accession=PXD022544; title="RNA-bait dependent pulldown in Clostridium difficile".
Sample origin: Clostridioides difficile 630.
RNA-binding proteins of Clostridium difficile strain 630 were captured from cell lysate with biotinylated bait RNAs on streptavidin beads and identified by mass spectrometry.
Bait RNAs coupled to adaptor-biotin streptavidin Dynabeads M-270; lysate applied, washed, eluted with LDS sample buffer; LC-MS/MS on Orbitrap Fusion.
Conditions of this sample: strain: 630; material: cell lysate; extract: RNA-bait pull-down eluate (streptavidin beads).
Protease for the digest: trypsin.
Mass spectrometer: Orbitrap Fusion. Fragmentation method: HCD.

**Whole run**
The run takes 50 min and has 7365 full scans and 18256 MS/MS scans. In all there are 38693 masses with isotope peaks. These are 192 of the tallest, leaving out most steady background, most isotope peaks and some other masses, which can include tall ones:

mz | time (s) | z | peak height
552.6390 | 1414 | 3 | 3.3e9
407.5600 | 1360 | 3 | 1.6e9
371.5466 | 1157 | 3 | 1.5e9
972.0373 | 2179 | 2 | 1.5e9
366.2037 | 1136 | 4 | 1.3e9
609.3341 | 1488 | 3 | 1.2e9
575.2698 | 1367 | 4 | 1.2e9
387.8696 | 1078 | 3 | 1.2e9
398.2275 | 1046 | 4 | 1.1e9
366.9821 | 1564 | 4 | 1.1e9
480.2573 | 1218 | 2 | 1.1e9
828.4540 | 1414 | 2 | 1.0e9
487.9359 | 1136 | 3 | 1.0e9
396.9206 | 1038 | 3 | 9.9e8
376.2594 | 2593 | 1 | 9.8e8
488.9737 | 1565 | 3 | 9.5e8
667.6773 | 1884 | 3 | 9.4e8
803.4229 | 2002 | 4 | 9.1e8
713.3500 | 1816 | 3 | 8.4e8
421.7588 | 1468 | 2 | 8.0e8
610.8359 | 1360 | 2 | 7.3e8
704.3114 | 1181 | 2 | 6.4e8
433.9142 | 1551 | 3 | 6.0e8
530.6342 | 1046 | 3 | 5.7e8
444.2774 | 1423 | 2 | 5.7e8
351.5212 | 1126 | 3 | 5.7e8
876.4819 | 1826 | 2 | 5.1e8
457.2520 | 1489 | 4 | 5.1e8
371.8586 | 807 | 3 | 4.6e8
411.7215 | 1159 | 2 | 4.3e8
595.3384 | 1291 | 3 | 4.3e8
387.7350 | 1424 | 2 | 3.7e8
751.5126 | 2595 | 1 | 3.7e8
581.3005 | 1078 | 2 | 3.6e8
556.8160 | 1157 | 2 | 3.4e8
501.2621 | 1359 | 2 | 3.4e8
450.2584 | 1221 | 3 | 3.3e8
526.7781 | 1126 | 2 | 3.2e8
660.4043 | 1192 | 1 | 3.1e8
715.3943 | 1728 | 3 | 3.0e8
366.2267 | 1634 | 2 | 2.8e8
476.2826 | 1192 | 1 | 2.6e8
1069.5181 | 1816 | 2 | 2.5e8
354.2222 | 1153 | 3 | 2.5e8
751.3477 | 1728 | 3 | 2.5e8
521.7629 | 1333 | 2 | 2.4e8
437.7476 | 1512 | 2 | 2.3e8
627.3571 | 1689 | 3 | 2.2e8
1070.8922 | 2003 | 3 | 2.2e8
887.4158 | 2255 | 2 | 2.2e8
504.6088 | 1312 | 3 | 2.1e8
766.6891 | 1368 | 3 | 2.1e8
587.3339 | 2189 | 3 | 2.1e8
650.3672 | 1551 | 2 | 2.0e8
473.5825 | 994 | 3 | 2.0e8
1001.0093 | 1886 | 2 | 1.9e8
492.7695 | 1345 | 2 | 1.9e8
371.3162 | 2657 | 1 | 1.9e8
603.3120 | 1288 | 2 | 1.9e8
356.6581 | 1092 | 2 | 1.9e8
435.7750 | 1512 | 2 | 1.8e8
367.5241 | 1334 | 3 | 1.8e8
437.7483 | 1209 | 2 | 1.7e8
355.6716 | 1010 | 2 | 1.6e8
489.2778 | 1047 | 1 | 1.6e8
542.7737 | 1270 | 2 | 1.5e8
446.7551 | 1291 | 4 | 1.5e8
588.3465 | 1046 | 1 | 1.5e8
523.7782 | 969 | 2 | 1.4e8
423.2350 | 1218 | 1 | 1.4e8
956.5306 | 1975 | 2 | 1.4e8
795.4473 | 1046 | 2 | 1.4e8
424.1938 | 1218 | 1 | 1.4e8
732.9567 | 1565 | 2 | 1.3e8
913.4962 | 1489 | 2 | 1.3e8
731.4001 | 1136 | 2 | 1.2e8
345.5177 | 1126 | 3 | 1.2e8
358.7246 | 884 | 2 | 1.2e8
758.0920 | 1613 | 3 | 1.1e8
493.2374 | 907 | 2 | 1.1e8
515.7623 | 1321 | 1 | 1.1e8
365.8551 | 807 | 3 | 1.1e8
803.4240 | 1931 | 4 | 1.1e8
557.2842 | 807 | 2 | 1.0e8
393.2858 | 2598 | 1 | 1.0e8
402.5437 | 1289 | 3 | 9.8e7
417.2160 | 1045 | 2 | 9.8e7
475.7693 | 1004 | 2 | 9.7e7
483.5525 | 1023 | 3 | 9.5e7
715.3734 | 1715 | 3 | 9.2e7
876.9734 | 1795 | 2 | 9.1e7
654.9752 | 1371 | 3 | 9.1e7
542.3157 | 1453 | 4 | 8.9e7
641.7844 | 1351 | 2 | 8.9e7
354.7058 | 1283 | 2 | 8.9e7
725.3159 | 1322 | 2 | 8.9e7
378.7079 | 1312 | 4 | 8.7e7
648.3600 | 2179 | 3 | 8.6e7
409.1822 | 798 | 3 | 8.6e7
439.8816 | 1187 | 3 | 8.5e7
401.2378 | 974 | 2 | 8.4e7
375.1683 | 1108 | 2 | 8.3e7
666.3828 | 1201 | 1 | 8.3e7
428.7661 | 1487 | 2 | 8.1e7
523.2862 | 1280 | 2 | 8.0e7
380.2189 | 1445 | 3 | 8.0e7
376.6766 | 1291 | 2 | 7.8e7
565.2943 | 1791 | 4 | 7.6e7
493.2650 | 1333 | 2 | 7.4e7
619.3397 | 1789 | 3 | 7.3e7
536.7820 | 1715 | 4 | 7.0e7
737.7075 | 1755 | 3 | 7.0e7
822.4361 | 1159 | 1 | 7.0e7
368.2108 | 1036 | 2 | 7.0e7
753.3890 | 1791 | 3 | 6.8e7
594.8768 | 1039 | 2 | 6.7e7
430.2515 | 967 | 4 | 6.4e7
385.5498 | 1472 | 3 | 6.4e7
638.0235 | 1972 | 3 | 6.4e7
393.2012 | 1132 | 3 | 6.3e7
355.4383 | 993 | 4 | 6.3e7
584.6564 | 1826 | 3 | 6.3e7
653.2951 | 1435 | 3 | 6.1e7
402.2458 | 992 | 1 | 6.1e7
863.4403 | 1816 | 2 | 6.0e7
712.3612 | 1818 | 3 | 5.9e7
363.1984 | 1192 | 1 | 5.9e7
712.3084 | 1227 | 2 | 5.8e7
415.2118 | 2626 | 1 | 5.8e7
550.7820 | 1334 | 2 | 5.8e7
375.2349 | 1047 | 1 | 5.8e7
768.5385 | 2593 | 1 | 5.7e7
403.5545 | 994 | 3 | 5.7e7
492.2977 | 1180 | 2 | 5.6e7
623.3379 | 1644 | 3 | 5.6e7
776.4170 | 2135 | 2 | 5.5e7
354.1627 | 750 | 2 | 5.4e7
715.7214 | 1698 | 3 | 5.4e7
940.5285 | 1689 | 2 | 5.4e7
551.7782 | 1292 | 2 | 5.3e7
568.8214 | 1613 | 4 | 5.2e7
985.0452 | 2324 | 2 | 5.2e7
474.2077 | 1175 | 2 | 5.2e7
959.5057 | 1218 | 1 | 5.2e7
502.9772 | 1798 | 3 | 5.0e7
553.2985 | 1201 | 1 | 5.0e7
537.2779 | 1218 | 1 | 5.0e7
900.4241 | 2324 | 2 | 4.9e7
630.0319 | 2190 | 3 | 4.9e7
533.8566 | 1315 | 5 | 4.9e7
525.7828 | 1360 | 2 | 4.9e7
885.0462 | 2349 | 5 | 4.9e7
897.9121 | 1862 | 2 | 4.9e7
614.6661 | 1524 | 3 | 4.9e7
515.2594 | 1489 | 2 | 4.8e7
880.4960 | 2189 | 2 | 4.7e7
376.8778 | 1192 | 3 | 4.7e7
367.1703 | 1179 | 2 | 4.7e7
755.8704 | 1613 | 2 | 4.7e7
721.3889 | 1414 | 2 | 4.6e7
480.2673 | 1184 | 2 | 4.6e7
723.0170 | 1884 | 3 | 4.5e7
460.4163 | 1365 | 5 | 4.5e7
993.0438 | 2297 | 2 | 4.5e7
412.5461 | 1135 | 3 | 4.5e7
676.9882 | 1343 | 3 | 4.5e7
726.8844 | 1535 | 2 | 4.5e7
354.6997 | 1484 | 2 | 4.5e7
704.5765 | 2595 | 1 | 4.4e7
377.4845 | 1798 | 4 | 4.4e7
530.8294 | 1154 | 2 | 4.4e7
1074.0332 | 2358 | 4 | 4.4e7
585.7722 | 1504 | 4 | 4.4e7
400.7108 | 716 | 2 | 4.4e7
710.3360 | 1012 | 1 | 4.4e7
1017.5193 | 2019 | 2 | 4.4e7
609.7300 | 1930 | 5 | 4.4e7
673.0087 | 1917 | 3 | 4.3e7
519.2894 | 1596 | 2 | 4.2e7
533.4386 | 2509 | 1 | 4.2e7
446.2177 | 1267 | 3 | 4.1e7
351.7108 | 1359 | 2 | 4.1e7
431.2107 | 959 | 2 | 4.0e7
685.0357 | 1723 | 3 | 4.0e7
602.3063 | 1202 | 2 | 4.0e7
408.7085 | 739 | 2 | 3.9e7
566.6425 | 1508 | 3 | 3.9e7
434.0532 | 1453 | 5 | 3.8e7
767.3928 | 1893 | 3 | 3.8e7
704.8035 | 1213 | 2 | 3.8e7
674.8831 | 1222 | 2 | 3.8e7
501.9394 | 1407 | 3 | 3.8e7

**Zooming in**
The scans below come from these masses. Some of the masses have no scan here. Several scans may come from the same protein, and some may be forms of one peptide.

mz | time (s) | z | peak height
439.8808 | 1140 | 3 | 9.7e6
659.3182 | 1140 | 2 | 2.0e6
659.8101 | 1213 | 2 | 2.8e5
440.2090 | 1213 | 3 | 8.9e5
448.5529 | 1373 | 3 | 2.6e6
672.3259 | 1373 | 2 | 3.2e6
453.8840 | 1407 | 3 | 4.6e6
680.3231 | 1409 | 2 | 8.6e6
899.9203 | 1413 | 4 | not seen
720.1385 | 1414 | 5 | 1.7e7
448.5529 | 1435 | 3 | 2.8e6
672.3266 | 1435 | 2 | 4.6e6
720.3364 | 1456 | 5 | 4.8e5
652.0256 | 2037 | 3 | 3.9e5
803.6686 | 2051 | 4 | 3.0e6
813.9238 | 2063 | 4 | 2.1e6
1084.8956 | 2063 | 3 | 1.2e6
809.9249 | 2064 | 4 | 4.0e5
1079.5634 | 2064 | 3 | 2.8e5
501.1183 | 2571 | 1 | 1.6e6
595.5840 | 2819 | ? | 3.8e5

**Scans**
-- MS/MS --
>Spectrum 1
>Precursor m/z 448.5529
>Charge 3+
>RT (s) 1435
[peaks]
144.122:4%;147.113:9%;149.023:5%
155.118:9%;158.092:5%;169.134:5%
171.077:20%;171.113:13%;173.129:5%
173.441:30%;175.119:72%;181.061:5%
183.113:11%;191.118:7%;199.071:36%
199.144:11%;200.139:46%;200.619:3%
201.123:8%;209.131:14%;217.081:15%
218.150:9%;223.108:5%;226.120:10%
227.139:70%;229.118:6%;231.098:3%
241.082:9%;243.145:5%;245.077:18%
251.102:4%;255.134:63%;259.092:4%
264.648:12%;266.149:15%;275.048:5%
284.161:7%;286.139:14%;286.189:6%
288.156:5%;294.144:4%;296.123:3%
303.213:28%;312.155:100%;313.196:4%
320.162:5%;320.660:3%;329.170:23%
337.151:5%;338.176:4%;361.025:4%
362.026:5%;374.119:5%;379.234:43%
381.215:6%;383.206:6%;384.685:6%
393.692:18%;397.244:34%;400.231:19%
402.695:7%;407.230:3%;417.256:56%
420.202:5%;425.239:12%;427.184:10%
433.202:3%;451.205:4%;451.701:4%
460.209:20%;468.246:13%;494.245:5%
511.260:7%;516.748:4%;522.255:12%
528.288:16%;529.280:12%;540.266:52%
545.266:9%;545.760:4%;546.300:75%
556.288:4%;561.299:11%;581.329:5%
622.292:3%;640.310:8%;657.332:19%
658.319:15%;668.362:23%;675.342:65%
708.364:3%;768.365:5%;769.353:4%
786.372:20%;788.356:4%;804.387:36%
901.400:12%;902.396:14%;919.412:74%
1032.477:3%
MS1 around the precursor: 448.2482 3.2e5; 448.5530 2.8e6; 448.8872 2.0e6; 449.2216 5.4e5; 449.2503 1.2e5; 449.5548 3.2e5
Annotated peaks: 312.16 = b(3); 546.30 = y(4); 919.41 = y(7); 175.12 = y(1); 227.14 = a(2); 675.34 = y(5); 255.13 = b(2); 417.26 = y(3); 540.27 = b(5); 804.39 = y(6); 397.24 = a(4); 303.21 = y(2); 329.17 = y(5)-H2O^2; 786.37 = y(6)-H2O; 460.21 = y(7)^2; 657.33 = y(5)-H2O; 400.23 = y(3)-NH3; 393.69 = y(6)-H2O^2; 245.08 = internal DE; 528.29 = y(4)-H2O; 217.08 = internal DE-CO; 658.32 = y(5)-NH3; 209.13 = y(3)^2; 286.14 = internal DGL; 171.11 = internal GL; 425.24 = b(4); 264.65 = y(4)-H2O^2; 901.40 = y(7)-H2O; 522.26 = b(5)-H2O; 545.27 = y(9)^2; 241.08 = internal EE-H2O; 201.12 = internal LD-CO; 402.70 = y(6)^2; 284.16 = a(3); 229.12 = internal LD; 286.19 = y(2)-NH3; 374.12 = internal DEE; 243.15 = internal NK; 158.09 = y(1)-NH3; 516.75 = y(8)^2; 259.09 = internal EE; 338.18 = y(5)^2; 294.14 = b(3)-H2O; 451.21 = y(7)-H2O^2; 231.10 = internal EE-CO; 200.62 = y(3)-NH3^2; 407.23 = b(4)-H2O
Match: [Delta:H(2)C(2)]-LDGLDEEENKR
Probability correct: 0.90
From: Polyribonucleotide nucleotidyltransferase (pnp, Q18BI4)

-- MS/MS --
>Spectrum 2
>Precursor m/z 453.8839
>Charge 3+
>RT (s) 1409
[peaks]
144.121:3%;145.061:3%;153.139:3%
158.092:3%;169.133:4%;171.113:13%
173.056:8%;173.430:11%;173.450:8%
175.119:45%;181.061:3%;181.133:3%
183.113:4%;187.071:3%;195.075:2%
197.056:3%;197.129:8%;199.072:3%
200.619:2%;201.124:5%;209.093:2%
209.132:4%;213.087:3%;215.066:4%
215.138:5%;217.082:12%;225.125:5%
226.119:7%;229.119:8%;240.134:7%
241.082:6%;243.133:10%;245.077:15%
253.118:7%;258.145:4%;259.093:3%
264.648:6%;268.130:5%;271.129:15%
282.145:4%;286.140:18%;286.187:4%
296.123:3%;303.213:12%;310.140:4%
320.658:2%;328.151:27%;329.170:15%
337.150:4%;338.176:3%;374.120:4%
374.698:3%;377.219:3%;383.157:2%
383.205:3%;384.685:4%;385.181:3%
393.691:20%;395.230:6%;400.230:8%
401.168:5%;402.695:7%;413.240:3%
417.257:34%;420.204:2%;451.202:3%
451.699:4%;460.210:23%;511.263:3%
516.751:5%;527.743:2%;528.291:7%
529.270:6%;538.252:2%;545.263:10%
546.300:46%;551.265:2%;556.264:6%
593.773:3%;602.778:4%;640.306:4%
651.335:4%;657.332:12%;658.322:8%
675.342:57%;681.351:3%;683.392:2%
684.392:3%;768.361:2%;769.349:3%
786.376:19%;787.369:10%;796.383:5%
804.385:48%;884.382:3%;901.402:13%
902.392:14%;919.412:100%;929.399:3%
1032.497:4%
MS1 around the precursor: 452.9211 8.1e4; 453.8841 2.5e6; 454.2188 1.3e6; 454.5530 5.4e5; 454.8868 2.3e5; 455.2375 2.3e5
Compared with scan 1, this peptide measures about 15.99 Da heavier. Recurring here: that scan's y(5), y(5)^2, y(6), y(6)^2, y(7), y(7)^2, y(8)^2 and y(9)^2. Shifted by that mass: that scan's b(2) to 271.13, b(3) to 328.15, b(5) to 556.26.
Annotated peaks: 919.41 = y(7); 675.34 = y(5); 804.39 = y(6); 546.30 = y(4); 175.12 = y(1); 417.26 = y(3); 328.15 = b(3); 460.21 = y(7)^2; 393.69 = y(6)-H2O^2; 786.38 = y(6)-H2O; 286.14 = internal DGL; 329.17 = y(5)-H2O^2; 245.08 = internal DE; 271.13 = b(2); 902.39 = y(7)-NH3; 901.40 = y(7)-H2O; 171.11 = internal GL; 217.08 = internal DE-CO; 657.33 = y(5)-H2O; 303.21 = y(2); 243.13 = a(2); 545.26 = y(9)^2; 400.23 = y(3)-NH3; 658.32 = y(5)-NH3; 229.12 = internal LD; 173.06 = internal DG; 402.70 = y(6)^2; 528.29 = y(4)-H2O; 253.12 = b(2)-H2O; 529.27 = y(4)-NH3; 556.26 = b(5); 264.65 = y(4)-H2O^2; 241.08 = internal EE-H2O; 201.12 = internal LD-CO; 401.17 = internal DGLD; 516.75 = y(8)^2; 209.13 = y(3)^2; 310.14 = b(3)-H2O; 1032.50 = y(8); 602.78 = y(10)^2; 374.12 = internal DEE; 451.70 = y(7)-NH3^2; 286.19 = y(2)-NH3; 145.06 = internal DG-CO; 259.09 = internal EE; 338.18 = y(5)^2; 451.20 = y(7)-H2O^2; 593.77 = y(10)-H2O^2; 158.09 = y(1)-NH3; 538.25 = b(5)-H2O; 200.62 = y(3)-NH3^2
Match: [Acetyl]-LDGLDEEENKR
Probability correct: 0.90
From: Polyribonucleotide nucleotidyltransferase (pnp, Q18BI4)

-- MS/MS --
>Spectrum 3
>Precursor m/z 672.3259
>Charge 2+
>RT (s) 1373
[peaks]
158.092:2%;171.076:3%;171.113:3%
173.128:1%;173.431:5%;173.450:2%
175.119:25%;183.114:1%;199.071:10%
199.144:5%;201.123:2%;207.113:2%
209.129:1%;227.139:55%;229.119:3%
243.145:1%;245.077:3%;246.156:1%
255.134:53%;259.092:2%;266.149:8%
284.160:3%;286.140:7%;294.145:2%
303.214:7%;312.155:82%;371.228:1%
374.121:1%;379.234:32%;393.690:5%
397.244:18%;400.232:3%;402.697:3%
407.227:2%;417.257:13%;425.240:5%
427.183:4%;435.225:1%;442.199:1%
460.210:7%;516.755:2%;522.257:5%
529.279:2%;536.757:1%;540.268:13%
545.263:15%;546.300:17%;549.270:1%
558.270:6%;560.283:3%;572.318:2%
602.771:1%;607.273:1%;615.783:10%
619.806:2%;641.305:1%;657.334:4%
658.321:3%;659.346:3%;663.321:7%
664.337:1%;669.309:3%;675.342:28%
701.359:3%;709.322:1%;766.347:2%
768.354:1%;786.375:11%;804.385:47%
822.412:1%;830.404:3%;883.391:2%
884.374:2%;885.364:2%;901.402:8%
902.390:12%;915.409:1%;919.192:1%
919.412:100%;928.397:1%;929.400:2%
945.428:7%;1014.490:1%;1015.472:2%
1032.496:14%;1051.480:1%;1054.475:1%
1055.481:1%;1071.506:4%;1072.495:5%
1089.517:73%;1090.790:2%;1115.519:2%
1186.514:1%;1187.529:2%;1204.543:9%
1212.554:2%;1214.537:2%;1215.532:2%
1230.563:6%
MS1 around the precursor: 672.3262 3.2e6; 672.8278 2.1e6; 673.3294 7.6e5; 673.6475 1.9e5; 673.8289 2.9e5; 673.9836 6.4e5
The same neutral mass as scan 1, at another charge. Recurring here: scan 1's y(4), y(5), y(6), y(6)^2, y(7), y(7)^2, y(8)^2 and y(9)^2.
Annotated peaks: 919.41 = y(7); 312.16 = b(3); 1089.52 = y(9); 227.14 = a(2); 255.13 = b(2); 804.39 = y(6); 675.34 = y(5); 175.12 = y(1); 397.24 = a(4); 546.30 = y(4); 545.26 = y(9)^2; 1032.50 = y(8); 540.27 = b(5); 417.26 = y(3); 902.39 = y(7)-NH3; 786.38 = y(6)-H2O; 1204.54 = y(10); 901.40 = y(7)-H2O; 286.14 = internal DGL; 663.32 = precursor-H2O^2; 460.21 = y(7)^2; 303.21 = y(2); 1072.50 = y(9)-NH3; 522.26 = b(5)-H2O; 425.24 = b(4); 393.69 = y(6)-H2O^2; 1071.51 = y(9)-H2O; 657.33 = y(5)-H2O; 245.08 = internal DE; 284.16 = a(3); 400.23 = y(3)-NH3; 229.12 = internal LD; 658.32 = y(5)-NH3; 402.70 = y(6)^2; 669.31 = b(6); 171.11 = internal GL; 516.76 = y(8)^2; 1187.53 = y(10)-NH3; 529.28 = y(4)-NH3; 201.12 = internal LD-CO; 407.23 = b(4)-H2O; 158.09 = y(1)-NH3; 1015.47 = y(8)-NH3; 259.09 = internal EE; 294.15 = b(3)-H2O; 374.12 = internal DEE; 243.15 = internal NK; 602.77 = y(10)^2; 1014.49 = y(8)-H2O
Match: [Delta:H(2)C(2)]-LDGLDEEENKR
Probability correct: 0.80
From: Polyribonucleotide nucleotidyltransferase (pnp, Q18BI4), if the peptide is right

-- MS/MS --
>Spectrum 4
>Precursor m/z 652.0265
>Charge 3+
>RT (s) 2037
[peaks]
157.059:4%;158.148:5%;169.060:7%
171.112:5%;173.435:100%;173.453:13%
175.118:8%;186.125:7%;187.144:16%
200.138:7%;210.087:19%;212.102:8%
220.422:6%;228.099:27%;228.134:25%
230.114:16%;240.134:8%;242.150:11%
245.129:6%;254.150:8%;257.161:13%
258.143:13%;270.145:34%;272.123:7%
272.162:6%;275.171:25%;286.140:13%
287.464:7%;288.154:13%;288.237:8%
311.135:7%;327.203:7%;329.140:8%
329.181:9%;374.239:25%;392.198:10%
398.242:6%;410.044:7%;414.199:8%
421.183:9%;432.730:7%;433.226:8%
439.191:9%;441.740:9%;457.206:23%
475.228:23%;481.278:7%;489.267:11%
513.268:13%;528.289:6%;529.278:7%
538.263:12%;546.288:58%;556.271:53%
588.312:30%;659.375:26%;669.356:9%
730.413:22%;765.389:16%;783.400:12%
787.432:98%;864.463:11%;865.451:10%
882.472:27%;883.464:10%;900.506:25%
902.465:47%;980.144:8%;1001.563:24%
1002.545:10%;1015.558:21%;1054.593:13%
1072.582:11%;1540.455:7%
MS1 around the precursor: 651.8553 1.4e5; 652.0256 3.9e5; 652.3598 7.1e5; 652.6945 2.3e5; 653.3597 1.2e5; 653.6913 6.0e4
Annotated peaks: 787.43 = y(8); 546.29 = y(5); 556.27 = b(5); 228.10 = b(2); 882.47 = b(8); 659.38 = y(6); 374.24 = y(3); 275.17 = y(2); 900.51 = y(9); 228.13 = internal QV; 1001.56 = y(10); 457.21 = b(4); 730.41 = y(7); 210.09 = b(2)-H2O; 230.11 = internal QT; 765.39 = b(7)-H2O; 258.14 = y(2)-NH3; 286.14 = internal LGD; 1054.59 = y(11)-H2O; 257.16 = y(2)-H2O; 783.40 = b(7); 538.26 = b(5)-H2O; 1072.58 = y(11); 489.27 = y(4); 242.15 = internal LGA; 864.46 = b(8)-H2O; 865.45 = b(8)-NH3; 439.19 = b(4)-H2O; 329.18 = internal TQV; 669.36 = b(6); 254.15 = internal VAT-H2O; 212.10 = internal QT-H2O; 329.14 = b(3); 311.14 = b(3)-H2O; 327.20 = internal VLN; 200.14 = internal QV-CO; 272.12 = internal GDV; 398.24 = internal LNVA; 528.29 = y(11)-NH3^2; 272.16 = internal VAT; 171.11 = internal VA
Match: [Acetyl]-GQTQVLNVATLGALGDVQK
Probability correct: 0.80
From: Polyribonucleotide nucleotidyltransferase (pnp, Q18BI4), if the peptide is right

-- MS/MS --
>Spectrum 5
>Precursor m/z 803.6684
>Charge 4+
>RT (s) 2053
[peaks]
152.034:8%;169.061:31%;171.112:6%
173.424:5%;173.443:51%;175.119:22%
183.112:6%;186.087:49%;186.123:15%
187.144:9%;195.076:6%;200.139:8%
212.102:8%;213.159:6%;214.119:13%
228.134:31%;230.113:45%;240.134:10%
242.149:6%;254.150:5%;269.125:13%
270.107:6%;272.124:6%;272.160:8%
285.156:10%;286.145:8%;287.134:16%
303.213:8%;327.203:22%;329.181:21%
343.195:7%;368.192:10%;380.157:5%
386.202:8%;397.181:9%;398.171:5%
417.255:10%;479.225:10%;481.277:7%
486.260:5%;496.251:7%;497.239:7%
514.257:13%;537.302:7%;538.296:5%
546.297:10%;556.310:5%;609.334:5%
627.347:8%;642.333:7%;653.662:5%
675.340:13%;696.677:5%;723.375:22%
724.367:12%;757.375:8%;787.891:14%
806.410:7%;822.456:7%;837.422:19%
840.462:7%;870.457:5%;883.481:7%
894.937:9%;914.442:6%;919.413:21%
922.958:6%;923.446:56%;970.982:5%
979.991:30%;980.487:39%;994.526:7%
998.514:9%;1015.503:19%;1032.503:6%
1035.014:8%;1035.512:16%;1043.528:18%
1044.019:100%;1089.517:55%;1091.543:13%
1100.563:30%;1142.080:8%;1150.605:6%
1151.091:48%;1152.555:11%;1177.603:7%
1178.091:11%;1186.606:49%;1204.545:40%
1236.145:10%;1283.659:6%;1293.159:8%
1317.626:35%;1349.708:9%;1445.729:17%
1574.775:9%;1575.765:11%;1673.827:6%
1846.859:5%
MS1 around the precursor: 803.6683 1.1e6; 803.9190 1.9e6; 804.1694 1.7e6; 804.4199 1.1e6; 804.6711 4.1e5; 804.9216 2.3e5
Relative to scan 2, the neutral mass is about 1852.01 Da heavier. Recurring here: that scan's y(1), y(2), y(3), y(4), y(5), y(7) and y(8).
Annotated peaks: 1044.02 = y(19)^2; 923.45 = y(16)^2; 1089.52 = y(9); 1186.61 = y(22)^2; 186.09 = b(2); 1151.09 = y(21)^2; 230.11 = internal QT; 1204.55 = y(10); 980.49 = y(17)^2 iso1; 1317.63 = y(11); 228.13 = internal QV; 169.06 = b(2)-NH3; 1100.56 = y(20)^2; 979.99 = y(17)^2; 723.38 = y(12)^2; 327.20 = internal VLN; 175.12 = y(1); 329.18 = internal TQV; 919.41 = y(7); 1015.50 = y(18)^2; 837.42 = y(14)^2; 1445.73 = y(12); 287.13 = b(3); 1035.51 = y(19)-NH3^2; 186.12 = internal NV-CO; 787.89 = y(13)^2; 269.13 = b(3)-H2O; 514.26 = b(5); 214.12 = internal NV; 1091.54 = y(20)-H2O^2; 675.34 = y(5); 724.37 = b(7)-NH3; 1178.09 = y(22)-NH3^2; 1575.77 = y(13) iso1; 417.26 = y(3); 285.16 = internal NVA; 546.30 = y(4); 1236.15 = y(23)^2; 1574.78 = y(13); 397.18 = b(4)-H2O; 894.94 = y(15)^2; 1349.71 = y(25)^2; 1035.01 = y(19)-H2O^2; 1293.16 = y(24)^2; 272.16 = internal VAT; 200.14 = internal QV-CO; 212.10 = internal QT-H2O; 386.20 = internal NVAT; 1142.08 = y(21)-H2O^2; 303.21 = y(2); 627.35 = b(6); 496.25 = b(5)-H2O; 497.24 = b(5)-NH3; 822.46 = b(8)-H2O; 994.53 = b(10)-H2O; 1177.60 = y(22)-H2O^2; 343.20 = internal ATLG; 840.46 = b(8); 171.11 = internal VA; 270.11 = b(3)-NH3; 1032.50 = y(8); 1673.83 = y(14); 242.15 = internal LGA; 213.16 = internal VL; 272.12 = internal GDV; 914.44 = y(16)-H2O^2; 254.15 = internal VAT-H2O; 398.17 = b(4)-NH3; 609.33 = b(6)-H2O; 486.26 = internal Q[Deamidated]KLD; 970.98 = y(17)-H2O^2; 653.66 = y(17)^3
Match: GQTQVLNVATLGALGDVQ[Deamidated]KLDGLDEEENKR
Probability correct: 0.99
From: Polyribonucleotide nucleotidyltransferase (pnp, Q18BI4)

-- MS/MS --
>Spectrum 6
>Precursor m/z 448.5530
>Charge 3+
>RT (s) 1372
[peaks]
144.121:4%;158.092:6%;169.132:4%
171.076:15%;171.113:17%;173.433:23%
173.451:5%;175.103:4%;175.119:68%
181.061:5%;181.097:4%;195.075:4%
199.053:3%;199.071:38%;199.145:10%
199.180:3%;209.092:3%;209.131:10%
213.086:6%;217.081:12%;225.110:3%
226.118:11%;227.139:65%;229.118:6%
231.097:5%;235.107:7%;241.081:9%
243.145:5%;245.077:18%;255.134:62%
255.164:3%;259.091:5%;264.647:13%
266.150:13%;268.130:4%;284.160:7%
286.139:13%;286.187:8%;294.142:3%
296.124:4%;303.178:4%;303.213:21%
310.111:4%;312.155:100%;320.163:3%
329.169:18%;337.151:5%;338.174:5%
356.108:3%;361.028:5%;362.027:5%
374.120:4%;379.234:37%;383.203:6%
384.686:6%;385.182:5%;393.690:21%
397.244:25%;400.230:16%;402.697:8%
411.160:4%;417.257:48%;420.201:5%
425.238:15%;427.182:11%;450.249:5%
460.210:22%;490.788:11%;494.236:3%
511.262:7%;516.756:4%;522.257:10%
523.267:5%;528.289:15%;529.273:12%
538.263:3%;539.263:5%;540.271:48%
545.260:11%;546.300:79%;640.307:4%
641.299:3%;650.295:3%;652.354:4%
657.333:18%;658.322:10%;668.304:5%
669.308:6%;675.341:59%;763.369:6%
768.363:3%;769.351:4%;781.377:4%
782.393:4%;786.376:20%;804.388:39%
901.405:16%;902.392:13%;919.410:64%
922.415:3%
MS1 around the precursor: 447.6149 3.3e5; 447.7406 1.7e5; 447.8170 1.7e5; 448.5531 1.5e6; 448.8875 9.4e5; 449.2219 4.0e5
Same precursor as scan 1. Recurring here: that scan's y(5), y(5)^2, y(6), y(6)^2, y(7), y(7)^2, y(8)^2 and y(9)^2.
Annotated peaks: 312.16 = b(3); 546.30 = y(4); 175.12 = y(1); 227.14 = a(2); 919.41 = y(7); 255.13 = b(2); 675.34 = y(5); 540.27 = b(5); 417.26 = y(3); 804.39 = y(6); 397.24 = a(4); 460.21 = y(7)^2; 393.69 = y(6)-H2O^2; 303.21 = y(2); 786.38 = y(6)-H2O; 329.17 = y(5)-H2O^2; 657.33 = y(5)-H2O; 245.08 = internal DE; 171.11 = internal GL; 400.23 = y(3)-NH3; 901.41 = y(7)-H2O; 528.29 = y(4)-H2O; 425.24 = b(4); 286.14 = internal DGL; 902.39 = y(7)-NH3; 264.65 = y(4)-H2O^2; 529.27 = y(4)-NH3; 217.08 = internal DE-CO; 545.26 = y(9)^2; 522.26 = b(5)-H2O; 658.32 = y(5)-NH3; 209.13 = y(3)^2; 241.08 = internal EE-H2O; 286.19 = y(2)-NH3; 402.70 = y(6)^2; 284.16 = a(3); 669.31 = b(6); 158.09 = y(1)-NH3; 229.12 = internal LD; 231.10 = internal EE-CO; 259.09 = internal EE; 243.15 = internal NK; 338.17 = y(5)^2; 374.12 = internal DEE; 516.76 = y(8)^2; 294.14 = b(3)-H2O; 356.11 = internal DEE-H2O
Match: [Delta:H(2)C(2)]-LDGLDEEENKR
Probability correct: 0.90
From: Polyribonucleotide nucleotidyltransferase (pnp, Q18BI4)

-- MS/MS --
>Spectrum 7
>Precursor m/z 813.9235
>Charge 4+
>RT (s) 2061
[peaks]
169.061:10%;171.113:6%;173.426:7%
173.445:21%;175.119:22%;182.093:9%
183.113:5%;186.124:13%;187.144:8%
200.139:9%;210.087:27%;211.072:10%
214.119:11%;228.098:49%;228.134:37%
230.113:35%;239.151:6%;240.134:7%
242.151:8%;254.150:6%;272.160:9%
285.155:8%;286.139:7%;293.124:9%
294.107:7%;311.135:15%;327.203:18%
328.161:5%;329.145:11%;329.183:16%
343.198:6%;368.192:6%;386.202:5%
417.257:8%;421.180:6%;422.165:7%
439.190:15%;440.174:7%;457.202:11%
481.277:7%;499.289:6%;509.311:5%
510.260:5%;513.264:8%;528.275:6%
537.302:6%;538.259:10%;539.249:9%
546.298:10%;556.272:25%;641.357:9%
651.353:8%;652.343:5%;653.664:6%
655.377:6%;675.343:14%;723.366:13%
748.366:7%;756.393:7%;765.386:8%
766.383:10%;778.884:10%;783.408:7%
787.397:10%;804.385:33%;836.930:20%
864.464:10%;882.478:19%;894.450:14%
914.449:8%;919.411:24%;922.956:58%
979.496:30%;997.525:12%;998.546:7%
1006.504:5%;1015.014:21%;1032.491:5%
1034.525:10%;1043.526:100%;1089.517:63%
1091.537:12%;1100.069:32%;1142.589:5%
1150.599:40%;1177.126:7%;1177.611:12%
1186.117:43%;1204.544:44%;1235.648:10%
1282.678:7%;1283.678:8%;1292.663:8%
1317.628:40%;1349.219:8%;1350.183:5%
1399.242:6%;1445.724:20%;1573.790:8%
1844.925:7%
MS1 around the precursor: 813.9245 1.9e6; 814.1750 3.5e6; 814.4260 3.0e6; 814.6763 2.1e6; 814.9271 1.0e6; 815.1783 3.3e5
Annotated peaks: no ion series assigned
Match: unknown

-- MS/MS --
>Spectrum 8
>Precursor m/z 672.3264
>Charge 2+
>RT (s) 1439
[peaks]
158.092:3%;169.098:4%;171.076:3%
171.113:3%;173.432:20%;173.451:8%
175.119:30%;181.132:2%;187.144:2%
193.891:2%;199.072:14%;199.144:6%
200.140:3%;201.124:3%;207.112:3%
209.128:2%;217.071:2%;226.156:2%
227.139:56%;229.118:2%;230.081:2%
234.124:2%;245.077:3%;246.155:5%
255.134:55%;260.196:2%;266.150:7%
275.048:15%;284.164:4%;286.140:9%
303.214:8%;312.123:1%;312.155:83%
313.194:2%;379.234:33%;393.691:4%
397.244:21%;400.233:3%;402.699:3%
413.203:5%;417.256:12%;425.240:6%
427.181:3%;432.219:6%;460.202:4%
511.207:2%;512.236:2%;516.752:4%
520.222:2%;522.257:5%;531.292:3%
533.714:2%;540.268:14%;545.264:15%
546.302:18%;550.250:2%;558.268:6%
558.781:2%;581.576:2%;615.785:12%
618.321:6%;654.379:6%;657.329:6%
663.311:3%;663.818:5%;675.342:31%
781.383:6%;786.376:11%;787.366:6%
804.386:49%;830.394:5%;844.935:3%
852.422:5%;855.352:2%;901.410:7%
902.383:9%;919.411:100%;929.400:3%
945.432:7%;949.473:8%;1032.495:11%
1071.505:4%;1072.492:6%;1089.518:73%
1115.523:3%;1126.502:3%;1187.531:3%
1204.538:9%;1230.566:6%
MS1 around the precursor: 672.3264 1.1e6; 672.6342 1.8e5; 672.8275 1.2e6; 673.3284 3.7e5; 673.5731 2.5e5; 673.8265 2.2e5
The same neutral mass as scan 6, in a different charge state. The peaks in common include that scan's y(3), y(4), y(5), y(6), y(6)^2, y(7), y(8)^2 and y(9)^2.
Annotated peaks: 919.41 = y(7); 312.16 = b(3); 1089.52 = y(9); 227.14 = a(2); 255.13 = b(2); 804.39 = y(6); 675.34 = y(5); 175.12 = y(1); 397.24 = a(4); 546.30 = y(4); 545.26 = y(9)^2; 540.27 = b(5); 417.26 = y(3); 786.38 = y(6)-H2O; 1032.50 = y(8); 902.38 = y(7)-NH3; 1204.54 = y(10); 286.14 = internal DGL; 303.21 = y(2); 901.41 = y(7)-H2O; 787.37 = y(6)-NH3; 1072.49 = y(9)-NH3; 657.33 = y(5)-H2O; 425.24 = b(4); 522.26 = b(5)-H2O; 663.82 = precursor-NH3^2; 284.16 = a(3); 393.69 = y(6)-H2O^2; 1071.51 = y(9)-H2O; 516.75 = y(8)^2; 158.09 = y(1)-NH3; 171.11 = internal GL; 402.70 = y(6)^2; 400.23 = y(3)-NH3; 245.08 = internal DE; 201.12 = internal LD-CO; 1187.53 = y(10)-NH3; 229.12 = internal LD
Match: [Delta:H(2)C(2)]-LDGLDEEENKR
Probability correct: 0.75
From: Polyribonucleotide nucleotidyltransferase (pnp, Q18BI4), if the peptide is right

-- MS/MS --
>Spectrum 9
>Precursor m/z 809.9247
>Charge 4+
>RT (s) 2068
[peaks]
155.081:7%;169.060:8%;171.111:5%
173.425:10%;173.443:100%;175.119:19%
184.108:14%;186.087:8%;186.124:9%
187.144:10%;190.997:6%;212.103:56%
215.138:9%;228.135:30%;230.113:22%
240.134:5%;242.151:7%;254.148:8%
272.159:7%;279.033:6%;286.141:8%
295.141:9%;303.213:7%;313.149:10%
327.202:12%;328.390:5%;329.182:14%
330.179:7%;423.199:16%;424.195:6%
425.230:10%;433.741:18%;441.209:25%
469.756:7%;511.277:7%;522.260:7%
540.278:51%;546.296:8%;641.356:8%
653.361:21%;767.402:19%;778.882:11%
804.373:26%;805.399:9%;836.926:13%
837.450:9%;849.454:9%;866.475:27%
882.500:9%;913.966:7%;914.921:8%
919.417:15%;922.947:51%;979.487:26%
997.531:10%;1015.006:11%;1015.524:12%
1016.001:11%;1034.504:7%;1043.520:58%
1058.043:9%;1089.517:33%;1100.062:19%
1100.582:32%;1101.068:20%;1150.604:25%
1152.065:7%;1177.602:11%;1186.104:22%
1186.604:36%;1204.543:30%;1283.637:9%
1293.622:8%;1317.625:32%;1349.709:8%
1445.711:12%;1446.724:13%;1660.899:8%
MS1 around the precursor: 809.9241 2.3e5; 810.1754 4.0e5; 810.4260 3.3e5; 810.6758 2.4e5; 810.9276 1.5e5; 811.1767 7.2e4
Against scan 6, the neutral mass is about 1893.03 Da heavier. Recurring here: that scan's y(1), y(2), y(4), y(6) and y(7).
Annotated peaks: 1043.52 = y(19)^2; 212.10 = b(2); 540.28 = b(5); 922.95 = y(16)^2; 1186.60 = y(22)^2 iso1; 1089.52 = y(9); 1317.63 = y(11); 228.14 = internal QV; 1204.54 = y(10); 866.48 = b(8); 979.49 = y(17)^2; 804.37 = y(6); 1150.60 = y(21)^2; 441.21 = b(4); 230.11 = internal QT; 1186.10 = y(22)^2; 653.36 = b(6); 767.40 = b(7); 1100.06 = y(20)^2; 175.12 = y(1); 423.20 = b(4)-H2O; 919.42 = y(7); 329.18 = internal TQV; 184.11 = a(2); 1446.72 = y(12) iso1; 836.93 = y(14)^2; 327.20 = internal VLN; 1445.71 = y(12); 778.88 = y(13)-NH3^2; 1177.60 = y(22)-NH3^2; 1015.01 = y(18)^2; 313.15 = b(3); 187.14 = internal TL-CO; 1283.64 = y(24)-H2O^2; 295.14 = b(3)-H2O; 849.45 = b(8)-NH3; 215.14 = internal TL; 286.14 = internal LGD; 546.30 = y(4); 254.15 = internal VAT-H2O; 522.26 = b(5)-H2O; 242.15 = internal LGA; 272.16 = internal VAT; 303.21 = y(2); 1034.50 = y(19)-H2O^2; 171.11 = internal VA
Match: [Delta:H(2)C(2)]-GQTQVLNVATLGALGDVQKLDGLDEEENKR
Probability correct: 0.85
From: Polyribonucleotide nucleotidyltransferase (pnp, Q18BI4)

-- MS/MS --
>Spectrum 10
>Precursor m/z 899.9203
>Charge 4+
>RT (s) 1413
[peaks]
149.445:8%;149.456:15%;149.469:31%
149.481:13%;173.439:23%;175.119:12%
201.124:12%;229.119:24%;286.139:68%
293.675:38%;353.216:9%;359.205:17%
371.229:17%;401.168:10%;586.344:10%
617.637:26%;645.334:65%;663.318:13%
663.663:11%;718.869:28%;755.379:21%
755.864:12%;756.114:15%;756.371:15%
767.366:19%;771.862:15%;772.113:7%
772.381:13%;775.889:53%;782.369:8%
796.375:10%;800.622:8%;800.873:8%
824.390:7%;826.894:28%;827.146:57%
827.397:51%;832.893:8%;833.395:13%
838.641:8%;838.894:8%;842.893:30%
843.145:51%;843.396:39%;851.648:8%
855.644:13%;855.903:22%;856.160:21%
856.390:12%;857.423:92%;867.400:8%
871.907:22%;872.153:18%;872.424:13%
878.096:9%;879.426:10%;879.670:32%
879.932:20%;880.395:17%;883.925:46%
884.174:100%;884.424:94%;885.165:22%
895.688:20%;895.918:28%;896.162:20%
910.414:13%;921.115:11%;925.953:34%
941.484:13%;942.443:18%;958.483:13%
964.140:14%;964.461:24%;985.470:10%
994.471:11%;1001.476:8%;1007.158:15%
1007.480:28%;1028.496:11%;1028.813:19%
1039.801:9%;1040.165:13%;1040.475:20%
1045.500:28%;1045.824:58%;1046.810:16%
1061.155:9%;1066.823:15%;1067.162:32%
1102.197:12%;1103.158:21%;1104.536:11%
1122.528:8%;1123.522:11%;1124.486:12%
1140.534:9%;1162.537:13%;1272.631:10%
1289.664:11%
Annotated peaks: 884.17 = precursor-CH4SO^4 iso1; 884.42 = precursor-CH4SO^4 iso2; 857.42 = y(15)^2; 286.14 = b(3); 645.33 = y(12)^2; 775.89 = y(14)^2; 843.15 = y(28)^4 iso1; 883.93 = precursor-CH4SO^4; 843.40 = y(28)^4 iso2; 293.68 = y(5)^2; 925.95 = y(16)^2; 1067.16 = y(26)^3 iso1; 842.89 = y(28)^4; 718.87 = y(13)^2; 617.64 = y(16)^3; 229.12 = b(2); 755.38 = y(7)-NH3; 359.21 = y(3); 880.40 = b(21)^3; 1066.82 = y(26)^3; 663.32 = y(17)^3; 941.48 = y(9)-NH3; 201.12 = a(2); 175.12 = y(1); 1123.52 = y(28)^3; 1289.66 = y(12); 401.17 = internal DGLD; 586.34 = y(5); 1272.63 = y(12)-NH3; 985.47 = y(24)^3; 1140.53 = y(19)-H2O^2
Match: LDGLDEEENKRYM[Oxidation]HHYNFPAYSVGEARPSR
Probability correct: 0.99
From: Polyribonucleotide nucleotidyltransferase (pnp, Q18BI4)

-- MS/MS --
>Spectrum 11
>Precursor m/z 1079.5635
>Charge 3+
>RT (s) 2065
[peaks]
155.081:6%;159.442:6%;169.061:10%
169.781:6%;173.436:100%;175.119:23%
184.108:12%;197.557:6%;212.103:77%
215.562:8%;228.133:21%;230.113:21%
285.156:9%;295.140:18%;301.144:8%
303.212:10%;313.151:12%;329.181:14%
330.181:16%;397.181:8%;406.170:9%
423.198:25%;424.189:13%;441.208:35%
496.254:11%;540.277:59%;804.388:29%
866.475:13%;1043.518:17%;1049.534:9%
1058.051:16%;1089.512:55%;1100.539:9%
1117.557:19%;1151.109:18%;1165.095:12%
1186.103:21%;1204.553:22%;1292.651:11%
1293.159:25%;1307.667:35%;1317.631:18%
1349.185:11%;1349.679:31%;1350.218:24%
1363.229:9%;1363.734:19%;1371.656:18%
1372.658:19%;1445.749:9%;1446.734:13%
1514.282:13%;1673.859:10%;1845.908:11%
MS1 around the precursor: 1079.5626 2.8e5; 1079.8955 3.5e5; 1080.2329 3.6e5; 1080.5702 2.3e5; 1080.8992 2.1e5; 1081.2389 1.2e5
Annotated peaks: 212.10 = b(2); 540.28 = b(5); 1089.51 = y(9); 441.21 = b(4); 1349.68 = y(25)^2 iso1; 804.39 = y(6); 423.20 = b(4)-H2O; 1293.16 = y(24)^2 iso1; 175.12 = y(1); 1204.55 = y(10); 1186.10 = y(22)^2; 230.11 = internal QT; 228.13 = internal QV; 1151.11 = b(23)-NH3^2; 295.14 = b(3)-H2O; 1317.63 = y(11); 1043.52 = y(19)^2; 329.18 = internal TQV; 424.19 = b(4)-NH3; 866.48 = b(8); 184.11 = a(2); 313.15 = b(3); 1349.19 = y(25)^2; 1292.65 = y(24)^2; 303.21 = y(2); 1445.75 = y(12); 285.16 = a(3)
Match: [Delta:H(2)C(2)]-GQTQVLNVATLGALGDVQKLDGLDEEENKR
Probability correct: 0.40
From: Polyribonucleotide nucleotidyltransferase (pnp, Q18BI4), if the peptide is right

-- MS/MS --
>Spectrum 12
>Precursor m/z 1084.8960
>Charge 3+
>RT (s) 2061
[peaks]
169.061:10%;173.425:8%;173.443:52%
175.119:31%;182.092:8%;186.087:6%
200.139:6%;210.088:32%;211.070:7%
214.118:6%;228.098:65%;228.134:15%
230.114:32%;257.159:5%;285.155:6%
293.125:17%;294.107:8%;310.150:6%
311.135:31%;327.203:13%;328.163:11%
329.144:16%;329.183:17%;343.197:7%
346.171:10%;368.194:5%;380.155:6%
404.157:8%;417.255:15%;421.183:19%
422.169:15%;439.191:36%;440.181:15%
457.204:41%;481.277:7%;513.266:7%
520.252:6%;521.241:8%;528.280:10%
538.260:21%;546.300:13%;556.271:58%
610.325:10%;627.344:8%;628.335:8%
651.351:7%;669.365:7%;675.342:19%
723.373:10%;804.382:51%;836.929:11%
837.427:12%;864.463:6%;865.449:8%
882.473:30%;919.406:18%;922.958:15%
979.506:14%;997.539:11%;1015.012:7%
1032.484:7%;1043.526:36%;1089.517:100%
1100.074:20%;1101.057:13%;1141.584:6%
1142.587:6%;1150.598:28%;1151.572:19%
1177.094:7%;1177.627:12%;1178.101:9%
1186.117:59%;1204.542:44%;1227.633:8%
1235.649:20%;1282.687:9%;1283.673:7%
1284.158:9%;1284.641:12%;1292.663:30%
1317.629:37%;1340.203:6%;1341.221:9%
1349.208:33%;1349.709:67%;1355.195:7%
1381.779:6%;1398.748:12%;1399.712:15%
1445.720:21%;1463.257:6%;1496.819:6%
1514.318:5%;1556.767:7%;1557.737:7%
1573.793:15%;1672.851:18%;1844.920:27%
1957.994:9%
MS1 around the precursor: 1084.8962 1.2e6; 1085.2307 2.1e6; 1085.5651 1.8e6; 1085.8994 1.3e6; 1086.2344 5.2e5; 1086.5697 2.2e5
Against scan 2, this peptide measures about 1893.04 Da heavier. Recurring here: scan 2's y(1), y(3), y(4), y(5), y(6), y(7) and y(8). Moved by the same mass, divided by the ion's charge: that scan's y(6)^2 to 1349.21 (y(25)^2 here).
Annotated peaks: 1089.52 = y(9); 1349.71 = y(25)^2 iso1; 228.10 = b(2); 1186.12 = y(22)^2; 556.27 = b(5); 804.38 = y(6); 1204.54 = y(10); 457.20 = b(4); 1317.63 = y(11); 439.19 = b(4)-H2O; 1043.53 = y(19)^2; 1349.21 = y(25)^2; 230.11 = internal QT; 210.09 = b(2)-H2O; 311.14 = b(3)-H2O; 175.12 = y(1); 882.47 = b(8); 1292.66 = y(24)^2; 1150.60 = y(21)^2; 1844.92 = y(16); 1445.72 = y(12); 538.26 = b(5)-H2O; 1100.07 = y(20)^2; 1235.65 = y(23)^2; 675.34 = y(5); 919.41 = y(7); 1672.85 = y(14); 329.18 = internal TQV; 329.14 = b(3); 417.26 = y(3); 228.13 = internal QV; 440.18 = b(4)-NH3; 1573.79 = y(13); 922.96 = y(16)^2; 979.51 = y(17)^2; 546.30 = y(4); 327.20 = internal VLN; 1398.75 = y(26)^2; 837.43 = y(14)^2 iso1; 836.93 = y(14)^2; 723.37 = y(12)^2; 528.28 = y(4)-H2O; 1957.99 = y(17); 1284.16 = y(24)-NH3^2; 865.45 = b(8)-NH3; 1015.01 = y(18)^2; 211.07 = b(2)-NH3; 1177.09 = y(22)-H2O^2; 669.37 = b(6); 651.35 = b(6)-H2O; 1283.67 = y(24)-H2O^2; 1556.77 = y(13)-NH3; 1032.48 = y(8); 343.20 = internal ATLG; 214.12 = internal NV; 200.14 = internal QV-CO; 1340.20 = y(25)-H2O^2; 285.16 = internal NVA; 864.46 = b(8)-H2O; 1141.58 = y(21)-H2O^2; 257.16 = internal QK
Match: [Acetyl]-GQTQVLNVATLGALGDVQKLDGLDEEENKR
Probability correct: 0.75
From: Polyribonucleotide nucleotidyltransferase (pnp, Q18BI4), if the peptide is right

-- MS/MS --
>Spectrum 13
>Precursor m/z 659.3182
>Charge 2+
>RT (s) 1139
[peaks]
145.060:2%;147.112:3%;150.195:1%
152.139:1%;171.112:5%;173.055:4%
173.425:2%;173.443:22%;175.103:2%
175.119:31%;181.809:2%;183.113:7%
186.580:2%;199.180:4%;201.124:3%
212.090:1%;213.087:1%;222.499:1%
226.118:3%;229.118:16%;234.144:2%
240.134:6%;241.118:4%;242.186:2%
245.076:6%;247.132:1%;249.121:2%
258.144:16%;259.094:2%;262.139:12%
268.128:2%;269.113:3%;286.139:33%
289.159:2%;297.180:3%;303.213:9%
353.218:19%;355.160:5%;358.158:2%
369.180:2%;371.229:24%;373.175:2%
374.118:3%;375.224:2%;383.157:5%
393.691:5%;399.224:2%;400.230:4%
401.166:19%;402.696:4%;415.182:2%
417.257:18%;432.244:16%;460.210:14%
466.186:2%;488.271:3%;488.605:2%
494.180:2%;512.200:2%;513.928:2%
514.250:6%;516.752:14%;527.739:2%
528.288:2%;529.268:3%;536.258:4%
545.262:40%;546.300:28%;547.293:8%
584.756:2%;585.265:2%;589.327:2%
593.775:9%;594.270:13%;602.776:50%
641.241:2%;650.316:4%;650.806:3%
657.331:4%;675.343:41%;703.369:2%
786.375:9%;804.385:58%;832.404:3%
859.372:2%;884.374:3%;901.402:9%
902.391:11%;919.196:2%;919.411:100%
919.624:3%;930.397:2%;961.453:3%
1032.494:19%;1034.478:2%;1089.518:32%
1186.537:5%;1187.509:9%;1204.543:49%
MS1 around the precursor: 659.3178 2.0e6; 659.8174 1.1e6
Compared with scan 1, this peptide measures about 26.02 Da lighter. Recurring here: that scan's y(4), y(5), y(6), y(6)^2, y(7), y(7)^2, y(8)^2 and y(9)^2. Moved by the same mass: scan 1's b(2) to 229.12, b(3) to 286.14, b(4) to 399.22, b(5) to 514.25.
Annotated peaks: 919.41 = y(7); 804.39 = y(6); 602.78 = y(10)^2; 1204.54 = y(10); 675.34 = y(5); 545.26 = y(9)^2; 286.14 = b(3); 1089.52 = y(9); 175.12 = y(1); 546.30 = y(4); 371.23 = a(4); 401.17 = internal DGLD; 1032.49 = y(8); 417.26 = y(3); 258.14 = a(3); 229.12 = b(2); 460.21 = y(7)^2; 516.75 = y(8)^2; 902.39 = y(7)-NH3; 901.40 = y(7)-H2O; 593.78 = y(10)-H2O^2; 786.38 = y(6)-H2O; 303.21 = y(2); 1187.51 = y(10)-NH3; 514.25 = b(5); 245.08 = internal DE; 1186.54 = y(10)-H2O; 393.69 = y(6)-H2O^2; 171.11 = internal GL; 657.33 = y(5)-H2O; 536.26 = y(9)-H2O^2; 402.70 = y(6)^2; 400.23 = y(3)-NH3; 650.32 = precursor-H2O^2; 173.06 = internal DG; 529.27 = y(4)-NH3; 201.12 = a(2); 374.12 = internal DEE; 650.81 = precursor-NH3^2; 268.13 = b(3)-H2O; 399.22 = b(4); 415.18 = internal GLDE; 358.16 = internal LDE; 528.29 = y(4)-H2O; 259.09 = internal EE; 145.06 = internal DG-CO
Match: LDGLDEEENKR
Probability correct: 0.99
From: Polyribonucleotide nucleotidyltransferase (pnp, Q18BI4)

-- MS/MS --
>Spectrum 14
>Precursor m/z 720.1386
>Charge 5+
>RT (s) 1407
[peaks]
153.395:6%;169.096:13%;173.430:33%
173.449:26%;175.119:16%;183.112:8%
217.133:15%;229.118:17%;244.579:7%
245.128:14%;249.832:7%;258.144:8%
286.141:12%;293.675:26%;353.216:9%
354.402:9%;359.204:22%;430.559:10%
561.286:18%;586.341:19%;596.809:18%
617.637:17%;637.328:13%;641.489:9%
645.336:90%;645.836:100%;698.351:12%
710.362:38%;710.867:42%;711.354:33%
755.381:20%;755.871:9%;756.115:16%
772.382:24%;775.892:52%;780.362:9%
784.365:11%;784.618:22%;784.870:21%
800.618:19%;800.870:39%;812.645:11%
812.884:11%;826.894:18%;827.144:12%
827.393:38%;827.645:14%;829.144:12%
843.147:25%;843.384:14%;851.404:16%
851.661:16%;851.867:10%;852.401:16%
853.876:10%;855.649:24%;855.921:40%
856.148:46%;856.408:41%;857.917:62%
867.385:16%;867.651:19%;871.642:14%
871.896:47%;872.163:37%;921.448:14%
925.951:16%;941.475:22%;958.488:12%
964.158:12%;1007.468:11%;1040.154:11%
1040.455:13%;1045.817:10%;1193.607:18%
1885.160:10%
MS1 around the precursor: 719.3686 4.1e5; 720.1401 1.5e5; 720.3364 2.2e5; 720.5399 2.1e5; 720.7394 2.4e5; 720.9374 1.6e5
Same neutral mass as scan 10, at another charge and at about the same time. Recurring here: scan 10's y(1), y(3), y(5), y(5)^2, y(12)^2, y(14)^2, y(16)^2 and y(16)^3.
Annotated peaks: 645.84 = y(12)^2 iso1; 645.34 = y(12)^2; 775.89 = y(14)^2; 710.87 = y(13)-NH3^2 iso1; 710.36 = y(13)-NH3^2; 293.68 = y(5)^2; 941.48 = y(9)-NH3; 359.20 = y(3); 755.38 = y(7)-NH3; 586.34 = y(5); 561.29 = y(10)^2; 596.81 = y(11)^2; 229.12 = b(2); 617.64 = y(16)^3; 925.95 = y(16)^2; 175.12 = y(1); 245.13 = y(2)-NH3; 286.14 = b(3); 430.56 = y(12)^3; 258.14 = y(7)^3
Match: LDGLDEEENKRYM[Oxidation]HHYNFPAYSVGEARPSR
Probability correct: 0.90
From: Polyribonucleotide nucleotidyltransferase (pnp, Q18BI4)

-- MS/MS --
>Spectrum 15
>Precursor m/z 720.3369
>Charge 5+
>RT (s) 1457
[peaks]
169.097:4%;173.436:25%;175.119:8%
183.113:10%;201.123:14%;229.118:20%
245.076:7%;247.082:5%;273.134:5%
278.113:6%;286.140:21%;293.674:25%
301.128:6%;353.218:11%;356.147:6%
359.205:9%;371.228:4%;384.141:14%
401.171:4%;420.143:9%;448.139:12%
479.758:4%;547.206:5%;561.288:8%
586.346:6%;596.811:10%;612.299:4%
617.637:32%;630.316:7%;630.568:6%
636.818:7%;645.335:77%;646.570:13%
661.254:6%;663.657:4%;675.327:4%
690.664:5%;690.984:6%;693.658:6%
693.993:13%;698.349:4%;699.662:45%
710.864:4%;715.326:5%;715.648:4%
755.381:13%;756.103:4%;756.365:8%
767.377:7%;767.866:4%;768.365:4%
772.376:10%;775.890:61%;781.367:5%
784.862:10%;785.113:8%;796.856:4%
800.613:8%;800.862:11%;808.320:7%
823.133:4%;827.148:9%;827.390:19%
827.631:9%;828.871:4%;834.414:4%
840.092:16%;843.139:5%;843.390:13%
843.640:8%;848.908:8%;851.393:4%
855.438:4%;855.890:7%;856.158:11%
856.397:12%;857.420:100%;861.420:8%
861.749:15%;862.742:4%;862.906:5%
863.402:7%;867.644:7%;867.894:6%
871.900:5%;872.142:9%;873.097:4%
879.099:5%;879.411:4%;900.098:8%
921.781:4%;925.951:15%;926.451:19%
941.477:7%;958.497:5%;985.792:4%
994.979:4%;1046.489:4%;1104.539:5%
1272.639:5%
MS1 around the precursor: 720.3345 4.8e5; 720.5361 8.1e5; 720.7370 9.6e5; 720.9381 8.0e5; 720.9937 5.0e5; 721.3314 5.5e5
Annotated peaks: 857.42 = y(15)^2; 645.34 = y(12)^2; 775.89 = y(14)^2; 617.64 = y(16)^3; 293.67 = y(5)^2; 286.14 = b(3); 229.12 = b(2); 926.45 = y(16)^2 iso1; 861.75 = y(21)^3 iso1; 925.95 = y(16)^2; 201.12 = a(2); 755.38 = y(7)-NH3; 596.81 = y(11)^2; 359.21 = y(3); 861.42 = y(21)^3; 175.12 = y(1); 848.91 = y(15)-NH3^2; 561.29 = y(10)^2; 245.08 = internal DE; 636.82 = y(12)-NH3^2; 941.48 = y(9)-NH3; 767.38 = y(14)-NH3^2; 301.13 = internal HY; 586.35 = y(5); 278.11 = internal YN; 1272.64 = y(12)-NH3; 958.50 = y(9); 1104.54 = y(10)-NH3; 273.13 = internal HY-CO; 169.10 = internal PA; 479.76 = y(9)^2; 796.86 = b(13)-NH3^2
Match: LDGLDEEENKRYM[Oxidation]HHYNFPAYSVGEARPSR picked at isotope +1
Probability correct: 0.45
Alternatives: LDGLDEEEN[Deamidated]KRYM[Oxidation]HHYNFPAYSVGEARPSR, probability 0.35; LDGLDEEENKRYMH[Oxidation]HYNFPAYSVGEARPSR picked at isotope +1, probability 0.05
From: Polyribonucleotide nucleotidyltransferase (pnp, Q18BI4)

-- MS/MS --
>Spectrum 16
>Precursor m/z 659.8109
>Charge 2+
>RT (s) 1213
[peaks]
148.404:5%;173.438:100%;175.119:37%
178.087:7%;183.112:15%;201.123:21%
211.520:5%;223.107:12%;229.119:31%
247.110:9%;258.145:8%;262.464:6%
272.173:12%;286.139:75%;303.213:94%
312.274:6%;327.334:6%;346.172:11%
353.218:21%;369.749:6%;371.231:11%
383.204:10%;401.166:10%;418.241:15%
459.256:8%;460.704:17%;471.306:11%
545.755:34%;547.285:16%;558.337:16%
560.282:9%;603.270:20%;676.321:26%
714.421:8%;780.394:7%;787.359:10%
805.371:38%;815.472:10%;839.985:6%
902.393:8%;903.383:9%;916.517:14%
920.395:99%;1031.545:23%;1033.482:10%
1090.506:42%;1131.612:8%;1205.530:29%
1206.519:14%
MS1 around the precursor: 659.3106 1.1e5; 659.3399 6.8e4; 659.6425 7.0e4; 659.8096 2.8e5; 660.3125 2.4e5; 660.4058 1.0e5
Relative to scan 13, this peptide measures about 0.99 Da heavier. Shared peaks include scan 13's b(2), b(3), y(1) and y(2). Moved by the same mass: scan 13's y(3) to 418.24, y(4) to 547.29, y(5) to 676.32, y(6) to 805.37, y(7) to 920.40.
Annotated peaks: 920.40 = y(7); 303.21 = y(2); 286.14 = b(3); 1090.51 = y(9); 805.37 = y(6); 175.12 = y(1); 545.76 = y(9)^2; 229.12 = b(2); 1205.53 = y(10); 676.32 = y(5); 201.12 = a(2); 603.27 = y(10)^2; 460.70 = y(7)^2; 547.29 = y(4); 418.24 = y(3); 1033.48 = y(8); 787.36 = y(6)-H2O; 401.17 = internal DGLD; 902.39 = y(7)-H2O; 258.15 = a(3)
Match: LDGLDEEEN[Deamidated]KR
Probability correct: 0.99
From: Polyribonucleotide nucleotidyltransferase (pnp, Q18BI4)

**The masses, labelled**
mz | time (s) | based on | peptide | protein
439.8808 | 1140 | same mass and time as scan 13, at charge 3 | LDGLDEEENKR | pnp
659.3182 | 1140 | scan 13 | LDGLDEEENKR | pnp
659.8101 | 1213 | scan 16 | LDGLDEEEN[Deamidated]KR | pnp
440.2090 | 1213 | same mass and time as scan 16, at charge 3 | LDGLDEEEN[Deamidated]KR | pnp
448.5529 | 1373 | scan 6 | [Delta:H(2)C(2)]-LDGLDEEENKR | pnp
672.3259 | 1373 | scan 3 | [Delta:H(2)C(2)]-LDGLDEEENKR (uncertain) | pnp, if the peptide is right
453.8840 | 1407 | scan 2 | [Acetyl]-LDGLDEEENKR | pnp
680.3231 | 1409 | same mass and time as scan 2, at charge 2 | [Acetyl]-LDGLDEEENKR | pnp
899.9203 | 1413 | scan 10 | LDGLDEEENKRYM[Oxidation]HHYNFPAYSVGEARPSR | pnp
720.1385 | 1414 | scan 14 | LDGLDEEENKRYM[Oxidation]HHYNFPAYSVGEARPSR | pnp
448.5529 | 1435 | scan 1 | [Delta:H(2)C(2)]-LDGLDEEENKR | pnp
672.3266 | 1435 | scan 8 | [Delta:H(2)C(2)]-LDGLDEEENKR (uncertain) | pnp, if the peptide is right
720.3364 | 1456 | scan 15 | LDGLDEEENKRYM[Oxidation]HHYNFPAYSVGEARPSR picked at isotope +1 (modification uncertain) | pnp
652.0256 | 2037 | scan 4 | [Acetyl]-GQTQVLNVATLGALGDVQK (uncertain) | pnp, if the peptide is right
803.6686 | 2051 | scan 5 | GQTQVLNVATLGALGDVQ[Deamidated]KLDGLDEEENKR | pnp
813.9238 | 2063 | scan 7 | unknown | -
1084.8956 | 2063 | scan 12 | [Acetyl]-GQTQVLNVATLGALGDVQKLDGLDEEENKR (uncertain) | pnp, if the peptide is right
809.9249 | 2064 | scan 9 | [Delta:H(2)C(2)]-GQTQVLNVATLGALGDVQKLDGLDEEENKR | pnp
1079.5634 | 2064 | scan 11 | [Delta:H(2)C(2)]-GQTQVLNVATLGALGDVQKLDGLDEEENKR (only a guess) | pnp, if the peptide is right
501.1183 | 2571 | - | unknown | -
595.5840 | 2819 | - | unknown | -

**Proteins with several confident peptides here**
- Scans 1, 2, 5, 6, 9, 10, 13, 14, 15 and 16: 3 peptides of Polyribonucleotide nucleotidyltransferase (pnp, Q18BI4). These scans cover residues 348-396 of its 703 residues. Scans 3, 4, 8, 11 and 12 may belong here too.